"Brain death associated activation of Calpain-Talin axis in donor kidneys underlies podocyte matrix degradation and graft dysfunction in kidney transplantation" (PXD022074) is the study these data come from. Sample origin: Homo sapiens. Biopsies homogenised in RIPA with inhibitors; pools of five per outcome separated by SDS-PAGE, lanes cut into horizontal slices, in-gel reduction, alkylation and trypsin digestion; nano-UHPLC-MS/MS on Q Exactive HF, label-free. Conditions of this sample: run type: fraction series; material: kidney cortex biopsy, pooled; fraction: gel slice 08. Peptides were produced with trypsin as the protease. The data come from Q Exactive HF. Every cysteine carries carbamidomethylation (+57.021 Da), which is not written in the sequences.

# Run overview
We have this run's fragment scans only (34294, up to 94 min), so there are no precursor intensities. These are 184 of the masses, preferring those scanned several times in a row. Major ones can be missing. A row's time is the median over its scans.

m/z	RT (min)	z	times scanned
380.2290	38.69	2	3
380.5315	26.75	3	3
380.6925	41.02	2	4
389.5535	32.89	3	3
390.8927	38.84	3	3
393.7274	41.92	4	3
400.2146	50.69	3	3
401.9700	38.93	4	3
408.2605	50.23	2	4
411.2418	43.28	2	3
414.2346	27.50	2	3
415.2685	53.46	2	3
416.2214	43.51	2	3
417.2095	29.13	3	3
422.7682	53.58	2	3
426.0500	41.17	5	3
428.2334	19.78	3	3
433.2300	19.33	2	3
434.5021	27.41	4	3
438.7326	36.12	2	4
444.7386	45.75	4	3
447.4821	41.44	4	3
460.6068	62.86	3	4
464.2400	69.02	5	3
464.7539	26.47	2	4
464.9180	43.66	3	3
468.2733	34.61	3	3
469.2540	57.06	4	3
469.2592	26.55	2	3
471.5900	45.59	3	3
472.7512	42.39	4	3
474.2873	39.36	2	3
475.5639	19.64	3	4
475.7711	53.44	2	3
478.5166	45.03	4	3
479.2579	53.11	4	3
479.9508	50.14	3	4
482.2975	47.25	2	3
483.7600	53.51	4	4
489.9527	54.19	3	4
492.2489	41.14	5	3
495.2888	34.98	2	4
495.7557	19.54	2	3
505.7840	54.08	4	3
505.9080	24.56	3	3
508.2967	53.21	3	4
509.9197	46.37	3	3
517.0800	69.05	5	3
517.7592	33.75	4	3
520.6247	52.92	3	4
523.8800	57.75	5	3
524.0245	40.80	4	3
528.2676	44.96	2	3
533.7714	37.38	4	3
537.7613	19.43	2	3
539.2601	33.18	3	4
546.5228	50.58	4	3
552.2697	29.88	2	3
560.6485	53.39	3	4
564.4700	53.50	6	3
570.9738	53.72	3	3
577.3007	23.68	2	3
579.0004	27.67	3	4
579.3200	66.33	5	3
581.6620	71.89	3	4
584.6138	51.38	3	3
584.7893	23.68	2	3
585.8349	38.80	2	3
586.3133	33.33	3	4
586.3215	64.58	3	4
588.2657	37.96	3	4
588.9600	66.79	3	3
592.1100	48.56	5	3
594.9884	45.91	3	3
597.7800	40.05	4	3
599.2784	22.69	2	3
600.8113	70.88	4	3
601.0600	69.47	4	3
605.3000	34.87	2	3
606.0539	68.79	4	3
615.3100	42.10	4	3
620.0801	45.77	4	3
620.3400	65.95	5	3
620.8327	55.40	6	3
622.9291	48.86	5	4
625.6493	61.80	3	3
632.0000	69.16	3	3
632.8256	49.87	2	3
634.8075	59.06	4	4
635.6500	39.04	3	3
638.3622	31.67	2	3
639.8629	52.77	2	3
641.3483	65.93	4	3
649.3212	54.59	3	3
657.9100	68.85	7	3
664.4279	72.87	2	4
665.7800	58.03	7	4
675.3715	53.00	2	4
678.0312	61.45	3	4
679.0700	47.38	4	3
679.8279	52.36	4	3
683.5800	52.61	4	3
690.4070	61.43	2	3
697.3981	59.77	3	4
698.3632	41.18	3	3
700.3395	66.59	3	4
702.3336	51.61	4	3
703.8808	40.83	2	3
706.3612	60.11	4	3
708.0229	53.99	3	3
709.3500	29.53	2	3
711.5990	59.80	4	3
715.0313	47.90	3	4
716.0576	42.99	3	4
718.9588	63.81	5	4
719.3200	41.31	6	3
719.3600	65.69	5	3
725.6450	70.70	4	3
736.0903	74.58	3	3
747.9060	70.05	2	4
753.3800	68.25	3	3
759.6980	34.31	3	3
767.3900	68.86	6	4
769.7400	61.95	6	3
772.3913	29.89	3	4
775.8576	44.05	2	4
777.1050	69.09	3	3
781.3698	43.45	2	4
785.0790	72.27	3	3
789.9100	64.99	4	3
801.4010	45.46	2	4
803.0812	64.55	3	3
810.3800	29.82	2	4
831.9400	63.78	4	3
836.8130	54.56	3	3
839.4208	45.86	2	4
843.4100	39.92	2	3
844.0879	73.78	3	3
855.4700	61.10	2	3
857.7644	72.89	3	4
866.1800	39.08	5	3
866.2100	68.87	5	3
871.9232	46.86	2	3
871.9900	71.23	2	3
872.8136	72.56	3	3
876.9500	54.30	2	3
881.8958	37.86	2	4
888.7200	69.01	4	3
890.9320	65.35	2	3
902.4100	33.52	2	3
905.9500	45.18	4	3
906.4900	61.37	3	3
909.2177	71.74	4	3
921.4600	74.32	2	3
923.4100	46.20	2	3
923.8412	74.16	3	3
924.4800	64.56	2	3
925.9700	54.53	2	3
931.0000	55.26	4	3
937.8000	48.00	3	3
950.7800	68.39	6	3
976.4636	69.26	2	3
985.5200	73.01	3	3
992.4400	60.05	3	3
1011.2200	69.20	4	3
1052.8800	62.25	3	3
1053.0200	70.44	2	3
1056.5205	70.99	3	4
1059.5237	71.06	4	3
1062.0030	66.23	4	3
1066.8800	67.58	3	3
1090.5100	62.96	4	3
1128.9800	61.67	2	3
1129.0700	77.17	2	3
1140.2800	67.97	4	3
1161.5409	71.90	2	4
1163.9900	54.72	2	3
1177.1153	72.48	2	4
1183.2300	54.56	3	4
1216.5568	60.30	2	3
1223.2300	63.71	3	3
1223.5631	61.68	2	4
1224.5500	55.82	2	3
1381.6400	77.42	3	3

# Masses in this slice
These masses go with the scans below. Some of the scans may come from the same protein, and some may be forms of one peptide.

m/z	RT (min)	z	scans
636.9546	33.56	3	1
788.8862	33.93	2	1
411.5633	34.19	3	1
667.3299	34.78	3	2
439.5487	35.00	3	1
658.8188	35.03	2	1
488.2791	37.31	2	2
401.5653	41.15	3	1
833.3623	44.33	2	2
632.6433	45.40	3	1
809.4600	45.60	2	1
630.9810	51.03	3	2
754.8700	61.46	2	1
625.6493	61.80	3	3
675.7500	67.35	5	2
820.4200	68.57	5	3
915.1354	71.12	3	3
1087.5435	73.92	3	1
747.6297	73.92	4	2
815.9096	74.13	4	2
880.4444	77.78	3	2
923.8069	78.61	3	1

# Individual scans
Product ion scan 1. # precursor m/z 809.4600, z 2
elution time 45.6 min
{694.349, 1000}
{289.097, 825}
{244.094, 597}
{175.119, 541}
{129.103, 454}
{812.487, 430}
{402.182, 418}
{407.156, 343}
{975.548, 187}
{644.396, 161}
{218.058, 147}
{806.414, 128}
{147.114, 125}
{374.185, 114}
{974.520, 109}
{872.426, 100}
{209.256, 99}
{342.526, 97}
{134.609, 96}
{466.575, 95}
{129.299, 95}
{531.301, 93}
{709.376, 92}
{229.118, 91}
Top candidate: CGALLKYPAPVTSLK [90%]
Fragment ions: [(129.103, "y1-H2O"), (147.114, "y1"), (218.058, "b2"), (289.097, "b3"), (374.185, "a4"), (402.182, "b4"), (644.396, "y6"), (806.414, "b7"), (812.487, "y8"), (974.520, "b9"), (975.548, "y9")]

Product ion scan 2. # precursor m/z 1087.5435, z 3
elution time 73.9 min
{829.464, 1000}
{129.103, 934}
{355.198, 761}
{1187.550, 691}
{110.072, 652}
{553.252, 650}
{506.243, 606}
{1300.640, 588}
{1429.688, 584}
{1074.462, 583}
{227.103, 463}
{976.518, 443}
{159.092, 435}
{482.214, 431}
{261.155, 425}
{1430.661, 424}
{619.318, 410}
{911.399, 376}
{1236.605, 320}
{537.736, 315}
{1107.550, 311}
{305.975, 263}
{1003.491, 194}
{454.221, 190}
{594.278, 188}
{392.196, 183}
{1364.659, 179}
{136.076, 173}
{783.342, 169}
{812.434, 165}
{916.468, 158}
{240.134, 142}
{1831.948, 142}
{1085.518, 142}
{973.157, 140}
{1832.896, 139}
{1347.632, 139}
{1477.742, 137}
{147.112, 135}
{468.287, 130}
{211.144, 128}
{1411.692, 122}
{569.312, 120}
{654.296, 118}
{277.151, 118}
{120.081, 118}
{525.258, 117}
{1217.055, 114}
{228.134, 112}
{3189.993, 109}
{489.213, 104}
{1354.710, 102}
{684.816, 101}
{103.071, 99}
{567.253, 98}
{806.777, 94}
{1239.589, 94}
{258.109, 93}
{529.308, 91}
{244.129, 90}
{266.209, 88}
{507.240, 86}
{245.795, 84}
Top candidate: TGWHATEQYLIEPEKIQEMFPLLNMNK [99%]
Fragment ions: [(110.072, "H immonium"), (120.081, "F immonium"), (129.103, "y1-H2O"), (136.076, "Y immonium"), (147.112, "y1"), (159.092, "W immonium"), (211.144, "int. PL"), (227.103, "int. EP"), (228.134, "int. LN"), (244.129, "y2-NH3"), (258.109, "int. EQ"), (261.155, "y2"), (355.198, "int. PEK"), (392.196, "y3"), (454.221, "a4"), (482.214, "b4"), (489.213, "y4-NH3"), (506.243, "y4"), (525.258, "a5"), (537.736, "b9^2"), (553.252, "b5"), (569.312, "int. PLLNM"), (594.278, "b10^2"), (619.318, "y5"), (654.296, "b6"), (783.342, "b7"), (812.434, "y7-NH3"), (829.464, "y7"), (911.399, "b8"), (916.468, "y15^2"), (976.518, "y8"), (1074.462, "b9"), (1107.550, "y9"), (1187.550, "b10"), (1236.605, "y10"), (1300.640, "b11"), (1347.632, "y11-NH3"), (1354.710, "y22^2"), (1364.659, "y11"), (1411.692, "b12-H2O"), (1429.688, "b12"), (1477.742, "y12"), (1831.948, "y15")]

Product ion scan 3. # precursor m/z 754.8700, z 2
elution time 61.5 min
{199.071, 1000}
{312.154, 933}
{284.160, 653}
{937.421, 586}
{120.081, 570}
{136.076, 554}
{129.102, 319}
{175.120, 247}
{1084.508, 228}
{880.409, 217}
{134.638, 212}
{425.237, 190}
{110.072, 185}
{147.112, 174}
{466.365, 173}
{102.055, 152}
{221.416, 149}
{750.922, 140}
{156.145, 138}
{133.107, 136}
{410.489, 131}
Top candidate: [Delta:H(2)C(2)]-DGLLFGPYESQEK [85%]
Fragment ions: [(102.055, "E immonium"), (120.081, "F immonium"), (129.102, "y1-H2O"), (136.076, "Y immonium"), (147.112, "y1"), (199.071, "b2"), (284.160, "a3"), (312.154, "b3"), (425.237, "b4"), (880.409, "y7"), (937.421, "y8"), (1084.508, "y9")]

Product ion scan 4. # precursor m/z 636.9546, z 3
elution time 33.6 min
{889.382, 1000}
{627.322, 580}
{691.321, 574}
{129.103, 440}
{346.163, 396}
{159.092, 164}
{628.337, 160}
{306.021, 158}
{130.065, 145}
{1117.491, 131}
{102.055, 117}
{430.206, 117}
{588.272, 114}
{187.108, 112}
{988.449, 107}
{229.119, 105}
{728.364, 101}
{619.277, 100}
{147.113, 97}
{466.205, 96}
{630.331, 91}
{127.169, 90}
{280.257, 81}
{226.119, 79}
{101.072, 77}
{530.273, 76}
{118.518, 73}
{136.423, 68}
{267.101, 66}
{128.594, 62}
Top candidate: ARSDGTWDVETPQGSM[Oxidation]R [90%]
Fragment ions: [(101.072, "Q immonium"), (102.055, "E immonium"), (159.092, "W immonium"), (226.119, "int. PQ"), (229.119, "int. VE"), (346.163, "y6^2"), (430.206, "b4"), (466.205, "y4"), (588.272, "b6"), (627.322, "y6-CH4SO"), (691.321, "y6"), (728.364, "y7-CH4SO"), (889.382, "b8"), (988.449, "b9"), (1117.491, "b10")]

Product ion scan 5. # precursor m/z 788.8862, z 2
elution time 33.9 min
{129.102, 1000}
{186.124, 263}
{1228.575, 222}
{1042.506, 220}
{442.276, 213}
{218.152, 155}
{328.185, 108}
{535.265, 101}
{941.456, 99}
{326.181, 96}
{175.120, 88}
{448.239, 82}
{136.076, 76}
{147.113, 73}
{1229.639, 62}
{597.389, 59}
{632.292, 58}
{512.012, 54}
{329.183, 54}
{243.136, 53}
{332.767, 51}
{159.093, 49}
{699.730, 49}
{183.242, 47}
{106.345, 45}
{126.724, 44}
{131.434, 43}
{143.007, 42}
Top candidate: YGKWTTTQYTEAK [99%]
Fragment ions: [(129.102, "y1-H2O"), (136.076, "Y immonium"), (147.113, "y1"), (159.093, "W immonium"), (218.152, "y2"), (329.183, "y3-H2O"), (448.239, "y4"), (535.265, "b4"), (941.456, "y8"), (1042.506, "y9"), (1228.575, "y10")]

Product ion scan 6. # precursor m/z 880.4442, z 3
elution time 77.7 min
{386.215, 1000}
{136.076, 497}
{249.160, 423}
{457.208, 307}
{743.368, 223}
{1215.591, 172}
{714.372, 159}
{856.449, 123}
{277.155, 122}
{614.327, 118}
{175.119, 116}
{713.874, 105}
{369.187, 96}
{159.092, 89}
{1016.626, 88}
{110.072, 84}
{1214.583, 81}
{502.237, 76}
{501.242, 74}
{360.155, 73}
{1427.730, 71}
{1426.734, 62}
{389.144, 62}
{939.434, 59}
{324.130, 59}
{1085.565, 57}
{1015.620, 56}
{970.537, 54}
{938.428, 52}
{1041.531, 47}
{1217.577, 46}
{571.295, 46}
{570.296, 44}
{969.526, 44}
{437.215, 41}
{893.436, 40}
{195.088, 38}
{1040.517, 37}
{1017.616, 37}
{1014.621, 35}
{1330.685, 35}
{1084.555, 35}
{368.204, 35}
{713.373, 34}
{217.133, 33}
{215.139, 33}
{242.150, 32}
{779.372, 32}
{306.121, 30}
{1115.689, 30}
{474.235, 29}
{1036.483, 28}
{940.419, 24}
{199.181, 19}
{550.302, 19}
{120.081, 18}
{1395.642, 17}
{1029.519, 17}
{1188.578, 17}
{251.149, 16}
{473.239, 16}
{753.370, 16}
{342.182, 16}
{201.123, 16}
Top candidate: YLSDWILHGEPPFDLIELDPNR [90%]
Fragment ions: [(110.072, "H immonium"), (120.081, "F immonium"), (136.076, "Y immonium"), (159.092, "W immonium"), (175.119, "y1"), (195.088, "int. HG"), (201.123, "int. LS"), (249.160, "a2"), (251.149, "int. LH"), (277.155, "b2"), (306.121, "int. HGE-H2O"), (324.130, "int. HGE"), (342.182, "int. PPF"), (360.155, "int. PFD"), (368.204, "y3-H2O"), (369.187, "y3-NH3"), (386.215, "y3"), (389.144, "int. SDW"), (437.215, "int. LHGE"), (457.208, "int. PPFD"), (473.239, "int. PFDL"), (501.242, "y4"), (570.296, "int. PPFDL"), (614.327, "y5"), (713.373, "y12^2"), (743.368, "y6"), (856.449, "y7"), (1084.555, "y9"), (1214.583, "b10")]

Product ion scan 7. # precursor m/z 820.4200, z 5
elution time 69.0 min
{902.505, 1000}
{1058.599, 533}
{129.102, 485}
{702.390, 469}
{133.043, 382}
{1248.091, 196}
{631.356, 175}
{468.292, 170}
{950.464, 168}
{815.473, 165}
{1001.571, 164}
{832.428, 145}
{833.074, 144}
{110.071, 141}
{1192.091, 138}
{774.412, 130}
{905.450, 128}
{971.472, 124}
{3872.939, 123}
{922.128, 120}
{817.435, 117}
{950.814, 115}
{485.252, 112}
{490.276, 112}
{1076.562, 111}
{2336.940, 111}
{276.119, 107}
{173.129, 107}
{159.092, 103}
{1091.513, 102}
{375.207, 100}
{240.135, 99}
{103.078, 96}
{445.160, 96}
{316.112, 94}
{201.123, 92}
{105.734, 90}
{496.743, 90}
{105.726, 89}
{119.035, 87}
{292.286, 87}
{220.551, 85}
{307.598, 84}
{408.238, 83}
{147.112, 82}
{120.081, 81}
Top candidate: EGEEKPPLSAETQWKDRAETVIIGGGCVGVSLAYHLAK as its M+2 isotope [85%]
Fragment ions: [(110.071, "H immonium"), (129.102, "y1-H2O"), (133.043, "C(cam) immonium"), (147.112, "y1"), (159.092, "W immonium"), (201.123, "y2-NH3"), (316.112, "b3"), (408.238, "y7^2"), (445.160, "b4"), (468.292, "y4"), (485.252, "int. LAYH"), (631.356, "y5"), (702.390, "y6"), (815.473, "y7"), (832.428, "b22^3"), (902.505, "y8"), (1001.571, "y9"), (1058.599, "y10"), (1091.513, "b19^2")]

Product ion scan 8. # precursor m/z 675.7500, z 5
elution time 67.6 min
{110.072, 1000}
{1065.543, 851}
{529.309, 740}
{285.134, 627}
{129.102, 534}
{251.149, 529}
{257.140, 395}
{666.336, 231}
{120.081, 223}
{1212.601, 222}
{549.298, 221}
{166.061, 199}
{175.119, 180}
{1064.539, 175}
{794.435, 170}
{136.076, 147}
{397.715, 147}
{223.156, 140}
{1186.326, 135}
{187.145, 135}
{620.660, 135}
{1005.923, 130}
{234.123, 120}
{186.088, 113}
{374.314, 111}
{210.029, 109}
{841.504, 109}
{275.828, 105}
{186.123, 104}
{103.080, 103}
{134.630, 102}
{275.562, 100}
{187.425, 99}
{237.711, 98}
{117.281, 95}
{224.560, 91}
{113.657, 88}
Top candidate: IHYDSIKLYEKLEEETGQVVGFHQPGSIR as its M+2 isotope [55%]; IHYDSIKLYEKLEEETGQ[Deamidated]VVGFHQPGSIR as its M+1 isotope [5%]
The extra dalton could be deamidation or an isotope peak.
Fragment ions (best match): [(110.072, "H immonium"), (120.081, "F immonium"), (136.076, "Y immonium"), (175.119, "y1"), (223.156, "a2"), (251.149, "b2"), (397.715, "y7^2"), (529.309, "y5"), (549.298, "y10^2"), (794.435, "y7")]

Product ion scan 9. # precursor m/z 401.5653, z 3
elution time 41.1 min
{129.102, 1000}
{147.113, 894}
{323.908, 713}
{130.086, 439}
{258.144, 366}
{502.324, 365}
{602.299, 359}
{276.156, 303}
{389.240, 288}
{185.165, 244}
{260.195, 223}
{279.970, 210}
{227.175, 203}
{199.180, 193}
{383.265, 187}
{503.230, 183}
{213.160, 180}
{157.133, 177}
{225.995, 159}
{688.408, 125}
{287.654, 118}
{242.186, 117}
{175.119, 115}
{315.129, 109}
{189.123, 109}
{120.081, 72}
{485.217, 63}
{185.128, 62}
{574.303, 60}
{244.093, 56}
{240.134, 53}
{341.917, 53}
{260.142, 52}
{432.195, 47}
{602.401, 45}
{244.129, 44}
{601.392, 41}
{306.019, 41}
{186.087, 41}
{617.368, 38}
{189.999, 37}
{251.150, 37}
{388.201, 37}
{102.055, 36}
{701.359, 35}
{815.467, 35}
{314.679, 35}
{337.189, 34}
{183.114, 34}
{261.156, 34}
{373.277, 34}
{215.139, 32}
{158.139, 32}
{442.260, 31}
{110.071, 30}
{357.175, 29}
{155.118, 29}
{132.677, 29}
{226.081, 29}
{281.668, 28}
Top candidate: AGMKDVVLLEK [99%]
Fragment ions: [(102.055, "E immonium"), (129.102, "y1-H2O"), (130.086, "y1-NH3"), (147.113, "y1"), (258.144, "y2-H2O"), (276.156, "y2"), (388.201, "b4"), (389.240, "y3"), (432.195, "int. GMKD"), (485.217, "b5-H2O"), (502.324, "y4"), (503.230, "b5"), (574.303, "a6"), (601.392, "y5"), (602.299, "b6"), (701.359, "b7")]

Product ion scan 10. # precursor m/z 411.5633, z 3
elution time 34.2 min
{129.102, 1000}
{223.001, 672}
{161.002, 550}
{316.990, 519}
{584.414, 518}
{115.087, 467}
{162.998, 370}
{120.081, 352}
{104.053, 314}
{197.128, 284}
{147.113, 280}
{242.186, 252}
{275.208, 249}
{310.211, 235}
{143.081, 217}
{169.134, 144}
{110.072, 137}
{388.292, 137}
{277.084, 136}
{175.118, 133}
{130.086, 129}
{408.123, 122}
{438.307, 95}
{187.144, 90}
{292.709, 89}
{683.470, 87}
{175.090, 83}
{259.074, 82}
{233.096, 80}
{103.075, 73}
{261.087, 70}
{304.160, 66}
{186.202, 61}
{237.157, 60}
Top candidate: AAM[Oxidation]EMVPVLKK [55%]; AAMEM[Oxidation]VPVLKK [40%]
Same sequence; the site is what is uncertain.
Fragment ions (best match): [(104.053, "M immonium"), (115.087, "a2"), (129.102, "y1-H2O"), (130.086, "y1-NH3"), (143.081, "b2"), (147.113, "y1"), (275.208, "y2"), (292.709, "y5^2"), (310.211, "int. PVL"), (388.292, "y3"), (408.123, "int. M[Oxidation]EM"), (438.307, "int. PVLK"), (584.414, "y5"), (683.470, "y6")]

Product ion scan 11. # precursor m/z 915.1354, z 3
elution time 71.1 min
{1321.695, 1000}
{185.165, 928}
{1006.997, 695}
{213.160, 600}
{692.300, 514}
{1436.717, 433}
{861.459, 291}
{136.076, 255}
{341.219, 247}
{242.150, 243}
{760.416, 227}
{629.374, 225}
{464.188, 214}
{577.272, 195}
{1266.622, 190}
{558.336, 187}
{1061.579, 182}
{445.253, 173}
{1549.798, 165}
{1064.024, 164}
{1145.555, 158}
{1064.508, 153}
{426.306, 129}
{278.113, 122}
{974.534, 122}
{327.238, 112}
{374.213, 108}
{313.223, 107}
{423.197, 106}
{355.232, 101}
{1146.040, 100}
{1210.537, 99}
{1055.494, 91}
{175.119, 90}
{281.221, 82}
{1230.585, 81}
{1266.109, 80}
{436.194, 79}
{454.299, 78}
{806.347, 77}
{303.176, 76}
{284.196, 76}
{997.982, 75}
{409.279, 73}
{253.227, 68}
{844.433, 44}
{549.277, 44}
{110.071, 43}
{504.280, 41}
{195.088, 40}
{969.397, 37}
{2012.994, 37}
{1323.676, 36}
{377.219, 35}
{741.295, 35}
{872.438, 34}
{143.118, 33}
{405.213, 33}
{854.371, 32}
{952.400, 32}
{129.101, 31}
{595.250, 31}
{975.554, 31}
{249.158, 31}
Top candidate: VLAGLYNPGDGHIDPYSLTMALAAGAR [99%]
Fragment ions: [(110.071, "H immonium"), (136.076, "Y immonium"), (175.119, "y1"), (185.165, "a2"), (195.088, "int. GH"), (213.160, "b2"), (242.150, "int. LAG"), (278.113, "int. YN"), (284.196, "b3"), (303.176, "y3"), (313.223, "a4"), (341.219, "b4"), (355.232, "int. LAGL"), (374.213, "y4"), (405.213, "int. AGLY"), (423.197, "int. DGHI"), (426.306, "a5"), (445.253, "y5"), (454.299, "b5"), (464.188, "int. PGDGH"), (558.336, "y6"), (577.272, "int. PGDGHI"), (629.374, "y7"), (760.416, "y8"), (844.433, "y9-NH3"), (861.459, "y9"), (872.438, "y17^2"), (974.534, "y10"), (997.982, "y20-H2O^2"), (1006.997, "y20^2"), (1055.494, "y21-NH3^2"), (1061.579, "y11"), (1064.024, "y21^2"), (1145.555, "y22^2"), (1230.585, "y24^2"), (1266.109, "y25^2"), (1321.695, "y13"), (1436.717, "y14"), (1549.798, "y15"), (2012.994, "y20")]

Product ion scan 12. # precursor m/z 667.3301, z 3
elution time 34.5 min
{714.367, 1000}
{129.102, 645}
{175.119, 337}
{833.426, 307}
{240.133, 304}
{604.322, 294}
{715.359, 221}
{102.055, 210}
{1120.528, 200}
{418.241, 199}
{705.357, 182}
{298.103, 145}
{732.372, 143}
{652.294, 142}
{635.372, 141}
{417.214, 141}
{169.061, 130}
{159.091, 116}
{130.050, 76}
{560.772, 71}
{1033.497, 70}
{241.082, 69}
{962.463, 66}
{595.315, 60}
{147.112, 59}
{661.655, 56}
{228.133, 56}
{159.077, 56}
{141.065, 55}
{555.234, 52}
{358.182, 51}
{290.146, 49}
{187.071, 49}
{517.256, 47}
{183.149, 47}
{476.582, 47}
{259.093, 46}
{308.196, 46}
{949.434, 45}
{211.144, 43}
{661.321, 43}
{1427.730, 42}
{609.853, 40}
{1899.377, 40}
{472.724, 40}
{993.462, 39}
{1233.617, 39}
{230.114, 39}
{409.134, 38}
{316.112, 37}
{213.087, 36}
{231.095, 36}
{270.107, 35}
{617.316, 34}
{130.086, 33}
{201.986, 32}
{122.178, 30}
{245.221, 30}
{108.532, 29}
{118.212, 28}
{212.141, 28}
Top candidate: EGEEKPPLSAETQWKDR [99%]
Fragment ions: [(102.055, "a1"), (159.077, "a2"), (159.091, "W immonium"), (169.061, "b2-H2O"), (175.119, "y1"), (183.149, "int. PL-CO"), (187.071, "b2"), (211.144, "int. PL"), (213.087, "int. ET-H2O"), (230.114, "int. TQ"), (231.095, "int. ET"), (241.082, "int. EE-H2O"), (259.093, "int. EE"), (290.146, "y2"), (298.103, "b3-H2O"), (308.196, "int. PPL"), (316.112, "b3"), (358.182, "y5-NH3^2"), (417.214, "y6^2"), (418.241, "y3"), (472.724, "y7-H2O^2"), (517.256, "y8^2"), (555.234, "b5-H2O"), (560.772, "y9^2"), (604.322, "y4"), (617.316, "y10^2"), (652.294, "b6-H2O"), (661.321, "precursor-H2O^3"), (661.655, "precursor-NH3^3"), (705.357, "y12-H2O^2"), (714.367, "y12^2"), (715.359, "y5-NH3"), (732.372, "y5"), (833.426, "y6"), (962.463, "y7"), (1033.497, "y8"), (1120.528, "y9"), (1233.617, "y10"), (1427.730, "y12")]

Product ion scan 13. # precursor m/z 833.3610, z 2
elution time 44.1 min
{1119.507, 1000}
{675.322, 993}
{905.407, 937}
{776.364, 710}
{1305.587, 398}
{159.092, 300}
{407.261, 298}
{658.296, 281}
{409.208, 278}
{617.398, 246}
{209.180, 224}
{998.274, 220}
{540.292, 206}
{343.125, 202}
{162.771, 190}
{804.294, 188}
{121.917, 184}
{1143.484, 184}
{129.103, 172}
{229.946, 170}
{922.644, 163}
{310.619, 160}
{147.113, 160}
Top candidate: SDGTWDVETPQGSMR [90%]
Fragment ions: [(159.092, "W immonium"), (343.125, "b4-H2O"), (658.296, "y6-NH3"), (675.322, "y6"), (776.364, "y7"), (905.407, "y8"), (1119.507, "y10"), (1305.587, "y11")]

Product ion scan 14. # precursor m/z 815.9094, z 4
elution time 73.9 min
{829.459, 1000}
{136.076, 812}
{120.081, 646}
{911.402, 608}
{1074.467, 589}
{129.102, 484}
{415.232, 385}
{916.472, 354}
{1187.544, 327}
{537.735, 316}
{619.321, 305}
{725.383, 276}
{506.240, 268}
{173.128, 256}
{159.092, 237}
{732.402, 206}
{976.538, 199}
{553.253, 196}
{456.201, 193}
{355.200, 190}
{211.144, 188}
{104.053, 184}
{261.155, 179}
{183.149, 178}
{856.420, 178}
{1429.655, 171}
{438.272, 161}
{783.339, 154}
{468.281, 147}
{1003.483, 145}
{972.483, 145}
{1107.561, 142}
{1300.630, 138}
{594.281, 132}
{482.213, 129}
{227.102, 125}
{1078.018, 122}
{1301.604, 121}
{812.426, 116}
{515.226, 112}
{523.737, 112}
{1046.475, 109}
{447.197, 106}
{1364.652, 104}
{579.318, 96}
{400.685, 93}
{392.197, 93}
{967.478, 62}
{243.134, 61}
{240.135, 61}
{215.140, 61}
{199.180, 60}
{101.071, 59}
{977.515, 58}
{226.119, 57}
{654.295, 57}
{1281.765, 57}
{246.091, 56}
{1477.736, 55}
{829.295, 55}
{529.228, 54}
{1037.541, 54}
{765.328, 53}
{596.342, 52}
The same neutral mass as scan 2, at another charge and at about the same time. Shared peaks include that scan's y4, y5, y7, y8, y9, y11, y12 and y15^2.
Top candidate: TGWHATEQYLIEPEKIQEMFPLLNMNK [99%]
Fragment ions: [(101.071, "Q immonium"), (104.053, "M immonium"), (120.081, "F immonium"), (129.102, "y1-H2O"), (136.076, "Y immonium"), (159.092, "W immonium"), (183.149, "int. PL-CO"), (211.144, "int. PL"), (215.140, "int. IE-CO"), (227.102, "int. EP"), (243.134, "int. IE"), (246.091, "int. NM"), (261.155, "y2"), (392.197, "y3"), (415.232, "y7^2"), (438.272, "int. PLLN"), (447.197, "b8-H2O^2"), (456.201, "b8^2"), (468.281, "int. PEKI"), (482.213, "b4"), (506.240, "y4"), (529.228, "b9-NH3^2"), (537.735, "b9^2"), (553.253, "b5"), (594.281, "b10^2"), (596.342, "int. PEKIQ"), (619.321, "y5"), (654.295, "b6"), (725.383, "int. PEKIQE"), (732.402, "y6"), (765.328, "b7-H2O"), (783.339, "b7"), (812.426, "y7-NH3"), (829.459, "y7"), (911.402, "b8"), (916.472, "y15^2"), (972.483, "y16-NH3^2"), (976.538, "y8"), (1037.541, "y17^2"), (1074.467, "b9"), (1107.561, "y9"), (1187.544, "b10"), (1300.630, "b11"), (1364.652, "y11"), (1429.655, "b12"), (1477.736, "y12")]

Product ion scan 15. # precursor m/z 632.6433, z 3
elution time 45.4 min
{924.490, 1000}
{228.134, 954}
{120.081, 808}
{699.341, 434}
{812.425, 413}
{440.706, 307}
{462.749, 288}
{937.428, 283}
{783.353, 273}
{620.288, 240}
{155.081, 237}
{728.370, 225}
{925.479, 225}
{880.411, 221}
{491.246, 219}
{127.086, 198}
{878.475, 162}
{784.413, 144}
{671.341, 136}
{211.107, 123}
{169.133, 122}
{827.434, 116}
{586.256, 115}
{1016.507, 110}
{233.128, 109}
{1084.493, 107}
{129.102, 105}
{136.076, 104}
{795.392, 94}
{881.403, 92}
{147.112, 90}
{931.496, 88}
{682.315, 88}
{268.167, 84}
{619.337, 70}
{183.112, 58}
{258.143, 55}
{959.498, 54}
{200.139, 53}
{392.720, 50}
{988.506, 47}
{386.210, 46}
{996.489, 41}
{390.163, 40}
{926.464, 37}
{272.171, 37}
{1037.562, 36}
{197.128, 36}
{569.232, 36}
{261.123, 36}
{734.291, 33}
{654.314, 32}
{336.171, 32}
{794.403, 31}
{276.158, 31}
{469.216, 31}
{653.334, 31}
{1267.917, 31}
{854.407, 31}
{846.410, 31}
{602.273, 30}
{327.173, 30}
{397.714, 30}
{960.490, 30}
Relative to scan 3, the neutral mass is about 387.18 Da heavier. Recurring here: scan 3's y1, y7, y8 and y9. Shifted by that mass: scan 3's b2 to 586.256 (b5 here), b3 to 699.341 (b6 here), b4 to 812.425 (b7 here).
Top candidate: QERDGLLFGPYESQEK [99%]
Fragment ions: [(120.081, "F immonium"), (127.086, "int. GP-CO"), (129.102, "y1-H2O"), (136.076, "Y immonium"), (147.112, "y1"), (155.081, "int. GP"), (233.128, "int. PY-CO"), (258.143, "y2-H2O"), (261.123, "int. PY"), (276.158, "y2"), (386.210, "a3"), (390.163, "int. PYE"), (397.714, "b7-H2O^2"), (440.706, "y7^2"), (469.216, "y8^2"), (491.246, "y4"), (569.232, "b5-NH3"), (586.256, "b5"), (602.273, "y5-H2O"), (620.288, "y5"), (682.315, "b6-NH3"), (699.341, "b6"), (783.353, "y6"), (795.392, "b7-NH3"), (812.425, "b7"), (880.411, "y7"), (931.496, "a8"), (937.428, "y8"), (959.498, "b8"), (1016.507, "b9"), (1084.493, "y9")]

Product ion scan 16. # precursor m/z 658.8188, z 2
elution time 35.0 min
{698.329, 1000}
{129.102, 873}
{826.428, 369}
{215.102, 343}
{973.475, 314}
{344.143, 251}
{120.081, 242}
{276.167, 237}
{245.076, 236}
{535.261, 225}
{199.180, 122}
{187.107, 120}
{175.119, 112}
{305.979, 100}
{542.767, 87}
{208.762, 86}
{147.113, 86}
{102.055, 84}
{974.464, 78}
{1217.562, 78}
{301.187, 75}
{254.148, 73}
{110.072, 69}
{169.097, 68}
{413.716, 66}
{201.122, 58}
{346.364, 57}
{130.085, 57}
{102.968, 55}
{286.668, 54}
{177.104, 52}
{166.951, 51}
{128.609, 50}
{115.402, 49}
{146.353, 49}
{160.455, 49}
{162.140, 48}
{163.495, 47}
Top candidate: VDEFKYQMTR [99%]
Fragment ions: [(102.055, "E immonium"), (120.081, "F immonium"), (175.119, "y1"), (187.107, "a2"), (215.102, "b2"), (245.076, "int. DE"), (276.167, "y2"), (344.143, "b3"), (413.716, "y6^2"), (535.261, "y4"), (542.767, "y8-H2O^2"), (698.329, "y5"), (826.428, "y6"), (1217.562, "y9")]

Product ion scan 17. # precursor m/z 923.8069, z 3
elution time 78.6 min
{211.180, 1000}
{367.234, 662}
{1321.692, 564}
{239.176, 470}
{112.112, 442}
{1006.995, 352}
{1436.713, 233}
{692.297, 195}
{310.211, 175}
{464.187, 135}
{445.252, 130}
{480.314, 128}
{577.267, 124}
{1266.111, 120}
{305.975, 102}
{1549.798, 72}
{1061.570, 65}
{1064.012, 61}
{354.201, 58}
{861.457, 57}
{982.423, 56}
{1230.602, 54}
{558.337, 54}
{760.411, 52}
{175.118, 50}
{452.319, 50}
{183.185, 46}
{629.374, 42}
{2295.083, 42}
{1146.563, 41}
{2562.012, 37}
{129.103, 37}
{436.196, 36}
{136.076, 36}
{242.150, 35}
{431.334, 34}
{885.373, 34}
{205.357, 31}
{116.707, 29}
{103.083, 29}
Against scan 11, this peptide measures about 26.01 Da heavier. Shared peaks include that scan's y11, y13, y14, y15, y20^2, y21^2, y24^2 and y25^2. Moved by the same mass: that scan's b2 to 239.176, b3 to 310.211, b4 to 367.234, b5 to 480.314.
Top candidate: [Delta:H(2)C(2)]-VLAGLYNPGDGHIDPYSLTMALAAGAR [90%]
Fragment ions: [(136.076, "Y immonium"), (175.118, "y1"), (211.180, "a2"), (239.176, "b2"), (242.150, "int. LAG"), (310.211, "b3"), (367.234, "b4"), (445.252, "y5"), (452.319, "a5"), (464.187, "int. PGDGH"), (480.314, "b5"), (558.337, "y6"), (577.267, "int. PGDGHI"), (629.374, "y7"), (760.411, "y8"), (861.457, "y9"), (1006.995, "y20^2"), (1061.570, "y11"), (1064.012, "y21^2"), (1230.602, "y24^2"), (1266.111, "y25^2"), (1321.692, "y13"), (1436.713, "y14"), (1549.798, "y15")]

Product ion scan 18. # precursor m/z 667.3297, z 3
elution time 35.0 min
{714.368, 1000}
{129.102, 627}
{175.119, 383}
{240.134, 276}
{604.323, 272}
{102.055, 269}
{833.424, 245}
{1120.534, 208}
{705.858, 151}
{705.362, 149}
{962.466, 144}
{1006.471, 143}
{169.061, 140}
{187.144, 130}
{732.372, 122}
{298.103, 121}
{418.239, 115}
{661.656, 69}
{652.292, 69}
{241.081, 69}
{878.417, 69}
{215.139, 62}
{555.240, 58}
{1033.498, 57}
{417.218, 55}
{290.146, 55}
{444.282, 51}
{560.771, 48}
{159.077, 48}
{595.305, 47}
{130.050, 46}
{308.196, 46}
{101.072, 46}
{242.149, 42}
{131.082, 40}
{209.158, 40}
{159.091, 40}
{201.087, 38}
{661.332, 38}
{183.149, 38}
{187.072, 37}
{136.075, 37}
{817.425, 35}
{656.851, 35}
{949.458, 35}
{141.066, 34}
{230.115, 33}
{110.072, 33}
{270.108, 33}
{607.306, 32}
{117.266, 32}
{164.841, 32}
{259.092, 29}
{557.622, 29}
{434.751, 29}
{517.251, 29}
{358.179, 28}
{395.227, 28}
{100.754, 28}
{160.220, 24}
The same precursor as scan 12 and at about the same time. Shared peaks include scan 12's y6, y6^2, y7, y8, y8^2, y9, y9^2 and y12^2.
Top candidate: EGEEKPPLSAETQWKDR [99%]
Fragment ions: [(101.072, "Q immonium"), (102.055, "a1"), (159.077, "a2"), (159.091, "W immonium"), (169.061, "b2-H2O"), (175.119, "y1"), (187.072, "b2"), (201.087, "int. AE"), (230.115, "int. TQ"), (241.081, "int. EE-H2O"), (259.092, "int. EE"), (290.146, "y2"), (298.103, "b3-H2O"), (308.196, "int. PPL"), (358.179, "y5-NH3^2"), (395.227, "int. PPLS"), (417.218, "y6^2"), (418.239, "y3"), (517.251, "y8^2"), (555.240, "b5-H2O"), (560.771, "y9^2"), (595.305, "int. PPLSAE"), (604.323, "y4"), (652.292, "b6-H2O"), (661.332, "precursor-H2O^3"), (661.656, "precursor-NH3^3"), (705.362, "y12-H2O^2"), (705.858, "y12-NH3^2"), (714.368, "y12^2"), (732.372, "y5"), (833.424, "y6"), (949.458, "b9-H2O"), (962.466, "y7"), (1033.498, "y8"), (1120.534, "y9")]

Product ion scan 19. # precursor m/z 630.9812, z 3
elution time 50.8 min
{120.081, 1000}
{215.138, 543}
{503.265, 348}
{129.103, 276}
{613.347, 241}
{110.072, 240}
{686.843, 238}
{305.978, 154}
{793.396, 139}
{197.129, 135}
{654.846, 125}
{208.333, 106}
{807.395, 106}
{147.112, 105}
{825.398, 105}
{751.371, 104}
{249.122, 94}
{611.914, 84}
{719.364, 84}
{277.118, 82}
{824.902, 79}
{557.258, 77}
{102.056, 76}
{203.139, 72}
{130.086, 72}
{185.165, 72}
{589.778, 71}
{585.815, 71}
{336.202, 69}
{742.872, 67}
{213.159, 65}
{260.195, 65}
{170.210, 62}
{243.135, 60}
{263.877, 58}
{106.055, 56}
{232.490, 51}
Top candidate: ELFESDLDRIM[Oxidation]EHIK [90%]
Fragment ions: [(102.056, "a1"), (110.072, "H immonium"), (120.081, "F immonium"), (129.103, "y1-H2O"), (130.086, "y1-NH3"), (147.112, "y1"), (215.138, "a2"), (243.135, "b2"), (249.122, "int. FE-CO"), (260.195, "y2"), (277.118, "int. FE"), (585.815, "y9^2"), (654.846, "y11-CH4SO^2"), (686.843, "y11^2"), (719.364, "y12-CH4SO^2"), (751.371, "y12^2"), (824.902, "y13^2"), (825.398, "y13^2+i")]

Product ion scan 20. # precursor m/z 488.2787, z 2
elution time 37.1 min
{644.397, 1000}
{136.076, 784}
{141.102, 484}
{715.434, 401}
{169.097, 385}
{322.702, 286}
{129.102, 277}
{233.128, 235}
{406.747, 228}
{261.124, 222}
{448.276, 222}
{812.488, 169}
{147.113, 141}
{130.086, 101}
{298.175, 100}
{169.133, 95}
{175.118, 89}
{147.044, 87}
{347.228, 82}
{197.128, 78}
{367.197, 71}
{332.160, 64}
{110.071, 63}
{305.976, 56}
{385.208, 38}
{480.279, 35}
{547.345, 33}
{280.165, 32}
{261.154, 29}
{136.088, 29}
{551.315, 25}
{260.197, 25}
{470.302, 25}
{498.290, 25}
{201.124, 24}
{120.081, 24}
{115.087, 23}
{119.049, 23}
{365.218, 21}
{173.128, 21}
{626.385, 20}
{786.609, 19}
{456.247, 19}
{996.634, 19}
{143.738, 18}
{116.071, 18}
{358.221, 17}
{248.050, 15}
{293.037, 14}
Against scan 1, the neutral mass is about 642.36 Da lighter. Recurring here: that scan's y1, y6 and y8. Moved by the same mass: that scan's b9 to 332.160 (b3 here).
Top candidate: YPAPVTSLK [99%]
Fragment ions: [(129.102, "y1-H2O"), (130.086, "y1-NH3"), (136.076, "Y immonium"), (141.102, "int. PA-CO"), (147.113, "y1"), (169.097, "int. PA"), (169.133, "int. PV-CO"), (173.128, "int. VT-CO"), (197.128, "int. PV"), (201.124, "int. VT"), (233.128, "a2"), (260.197, "y2"), (261.124, "b2"), (280.165, "int. PVT-H2O"), (298.175, "int. PVT"), (322.702, "y6^2"), (332.160, "b3"), (347.228, "y3"), (358.221, "y7^2"), (365.218, "int. PAPV"), (385.208, "int. PVTS"), (406.747, "y8^2"), (448.276, "y4"), (498.290, "int. PVTSL"), (547.345, "y5"), (626.385, "y6-H2O"), (644.397, "y6"), (715.434, "y7"), (812.488, "y8")]

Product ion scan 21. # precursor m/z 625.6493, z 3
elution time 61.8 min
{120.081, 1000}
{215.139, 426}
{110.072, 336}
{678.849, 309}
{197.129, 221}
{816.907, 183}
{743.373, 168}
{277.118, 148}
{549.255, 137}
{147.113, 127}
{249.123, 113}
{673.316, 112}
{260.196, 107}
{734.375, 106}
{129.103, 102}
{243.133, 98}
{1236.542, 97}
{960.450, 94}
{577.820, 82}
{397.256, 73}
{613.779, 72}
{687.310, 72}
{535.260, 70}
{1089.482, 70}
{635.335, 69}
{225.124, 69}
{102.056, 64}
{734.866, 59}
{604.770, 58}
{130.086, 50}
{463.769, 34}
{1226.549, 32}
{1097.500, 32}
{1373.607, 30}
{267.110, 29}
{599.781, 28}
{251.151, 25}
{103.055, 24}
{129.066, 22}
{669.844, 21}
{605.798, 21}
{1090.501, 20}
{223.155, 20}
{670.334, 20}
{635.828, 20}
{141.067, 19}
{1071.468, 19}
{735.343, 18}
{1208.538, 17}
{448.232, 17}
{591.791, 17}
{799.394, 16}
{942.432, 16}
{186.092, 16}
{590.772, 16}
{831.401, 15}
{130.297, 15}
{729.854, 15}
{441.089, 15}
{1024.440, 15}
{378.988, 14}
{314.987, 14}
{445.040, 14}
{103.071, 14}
Against scan 19, this peptide measures about 16.00 Da lighter. Shared peaks include that scan's b2, y1 and y2. Shifted by that mass, divided by the ion's charge: scan 19's y9^2 to 577.820, y11^2 to 678.849, y12^2 to 743.373, y13^2 to 816.907.
Top candidate: ELFESDLDRIMEHIK [99%]
Fragment ions: [(102.056, "a1"), (110.072, "H immonium"), (120.081, "F immonium"), (129.103, "y1-H2O"), (130.086, "y1-NH3"), (147.113, "y1"), (215.139, "a2"), (223.155, "int. HI-CO"), (225.124, "b2-H2O"), (243.133, "b2"), (249.123, "int. FE-CO"), (251.151, "int. HI"), (260.196, "y2"), (267.110, "int. EH"), (277.118, "int. FE"), (397.256, "y3"), (463.769, "y7^2"), (577.820, "y9^2"), (635.335, "y10^2"), (669.844, "y11-H2O^2"), (670.334, "y11-NH3^2"), (678.849, "y11^2"), (734.375, "y12-H2O^2"), (734.866, "y12-NH3^2"), (743.373, "y12^2"), (816.907, "y13^2")]

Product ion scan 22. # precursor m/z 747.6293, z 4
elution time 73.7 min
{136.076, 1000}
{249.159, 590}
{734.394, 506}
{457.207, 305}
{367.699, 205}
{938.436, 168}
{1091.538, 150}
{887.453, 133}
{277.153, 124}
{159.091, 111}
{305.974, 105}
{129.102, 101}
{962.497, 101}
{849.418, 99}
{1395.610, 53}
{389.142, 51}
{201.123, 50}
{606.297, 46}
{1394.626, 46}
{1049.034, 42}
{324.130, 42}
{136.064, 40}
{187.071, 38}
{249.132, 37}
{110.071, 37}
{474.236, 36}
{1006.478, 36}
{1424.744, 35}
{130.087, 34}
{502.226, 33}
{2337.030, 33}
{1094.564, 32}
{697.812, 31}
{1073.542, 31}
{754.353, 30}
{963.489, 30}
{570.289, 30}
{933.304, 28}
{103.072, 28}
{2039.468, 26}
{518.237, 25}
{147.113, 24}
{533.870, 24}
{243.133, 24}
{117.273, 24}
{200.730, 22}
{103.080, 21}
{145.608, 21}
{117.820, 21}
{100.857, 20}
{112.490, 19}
Compared with scan 6, this peptide measures about 348.18 Da heavier. Recurring here: that scan's b2. Moved by the same mass, divided by the ion's charge: that scan's y3 to 734.394 (y6 here), y4 to 849.418 (y7 here), y5 to 962.497 (y8 here), y6 to 1091.538 (y9 here), y12^2 to 887.453 (y15^2 here).
Top candidate: YLSDWILHGEPPFDLIELDPNRYGK [90%]
Fragment ions: [(110.071, "H immonium"), (129.102, "y1-H2O"), (130.087, "y1-NH3"), (136.076, "Y immonium"), (147.113, "y1"), (159.091, "W immonium"), (187.071, "int. GE"), (201.123, "int. LS"), (243.133, "int. IE"), (249.159, "a2"), (277.153, "b2"), (324.130, "int. HGE"), (367.699, "y6^2"), (389.142, "int. SDW"), (457.207, "int. PPFD"), (502.226, "int. LSDW"), (570.289, "int. PPFDL"), (734.394, "y6"), (849.418, "y7"), (887.453, "y15^2"), (962.497, "y8"), (1049.034, "y18^2"), (1073.542, "y9-H2O"), (1091.538, "y9")]

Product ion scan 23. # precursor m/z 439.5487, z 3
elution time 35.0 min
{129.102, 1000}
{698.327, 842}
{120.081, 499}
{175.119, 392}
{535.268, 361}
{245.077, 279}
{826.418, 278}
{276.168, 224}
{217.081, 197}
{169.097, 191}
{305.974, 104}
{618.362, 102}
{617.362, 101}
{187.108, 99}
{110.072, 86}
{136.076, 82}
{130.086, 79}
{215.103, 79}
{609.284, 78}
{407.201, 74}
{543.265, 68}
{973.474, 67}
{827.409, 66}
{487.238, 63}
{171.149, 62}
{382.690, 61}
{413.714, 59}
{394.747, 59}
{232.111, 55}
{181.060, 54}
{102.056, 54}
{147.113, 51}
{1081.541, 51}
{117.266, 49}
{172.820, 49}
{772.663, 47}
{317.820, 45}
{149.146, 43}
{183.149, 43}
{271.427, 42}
Same neutral mass as scan 16, in a different charge state and at about the same time. The peaks in common include that scan's b2, y1, y2, y4, y5, y6 and y6^2.
Top candidate: VDEFKYQMTR [99%]
Fragment ions: [(102.056, "E immonium"), (120.081, "F immonium"), (136.076, "Y immonium"), (175.119, "y1"), (187.108, "a2"), (215.103, "b2"), (217.081, "int. DE-CO"), (245.077, "int. DE"), (276.168, "y2"), (382.690, "b6-H2O^2"), (407.201, "y3"), (413.714, "y6^2"), (535.268, "y4"), (543.265, "y8-NH3^2"), (609.284, "y9^2"), (698.327, "y5"), (826.418, "y6"), (973.474, "y7")]

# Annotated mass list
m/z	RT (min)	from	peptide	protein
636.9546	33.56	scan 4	ARSDGTWDVETPQGSM[Oxidation]R	DMGDH
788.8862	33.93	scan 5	YGKWTTTQYTEAK	DMGDH
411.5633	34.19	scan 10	AAM[Oxidation]EMVPVLKK (site uncertain)	DMGDH
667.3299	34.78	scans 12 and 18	EGEEKPPLSAETQWKDR	DMGDH
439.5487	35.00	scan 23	VDEFKYQMTR	DMGDH
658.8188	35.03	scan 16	VDEFKYQMTR	DMGDH
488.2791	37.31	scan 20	YPAPVTSLK	DMGDH
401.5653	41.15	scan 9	AGMKDVVLLEK	DMGDH
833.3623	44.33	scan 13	SDGTWDVETPQGSMR	DMGDH
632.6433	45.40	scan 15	QERDGLLFGPYESQEK	DMGDH
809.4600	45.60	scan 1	CGALLKYPAPVTSLK	DMGDH
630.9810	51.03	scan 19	ELFESDLDRIM[Oxidation]EHIK	DMGDH
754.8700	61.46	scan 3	[Delta:H(2)C(2)]-DGLLFGPYESQEK	DMGDH
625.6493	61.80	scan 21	ELFESDLDRIMEHIK	DMGDH
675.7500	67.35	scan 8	IHYDSIKLYEKLEEETGQVVGFHQPGSIR as its M+2 isotope (uncertain)	DMGDH, if the peptide is right
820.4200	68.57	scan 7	EGEEKPPLSAETQWKDRAETVIIGGGCVGVSLAYHLAK as its M+2 isotope	DMGDH
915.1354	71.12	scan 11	VLAGLYNPGDGHIDPYSLTMALAAGAR	DMGDH
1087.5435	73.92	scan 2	TGWHATEQYLIEPEKIQEMFPLLNMNK	DMGDH
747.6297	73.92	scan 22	YLSDWILHGEPPFDLIELDPNRYGK	DMGDH
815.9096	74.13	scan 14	TGWHATEQYLIEPEKIQEMFPLLNMNK	DMGDH
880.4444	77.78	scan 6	YLSDWILHGEPPFDLIELDPNR	DMGDH
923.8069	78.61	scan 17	[Delta:H(2)C(2)]-VLAGLYNPGDGHIDPYSLTMALAAGAR	DMGDH

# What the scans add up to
- Scans 1, 2, 3, 4, 5, 6, 7, 9, 10, 11, 12, 13, 14, 15, 16, 17, 18, 19, 20, 21, 22 and 23: 17 peptides of Dimethylglycine dehydrogenase, mitochondrial (DMGDH, Q9UI17). These scans cover residues 33-81, 144-207, 209-240, 302-317, 336-361 and 410-444 of its 866 residues. Scan 8 may belong here too.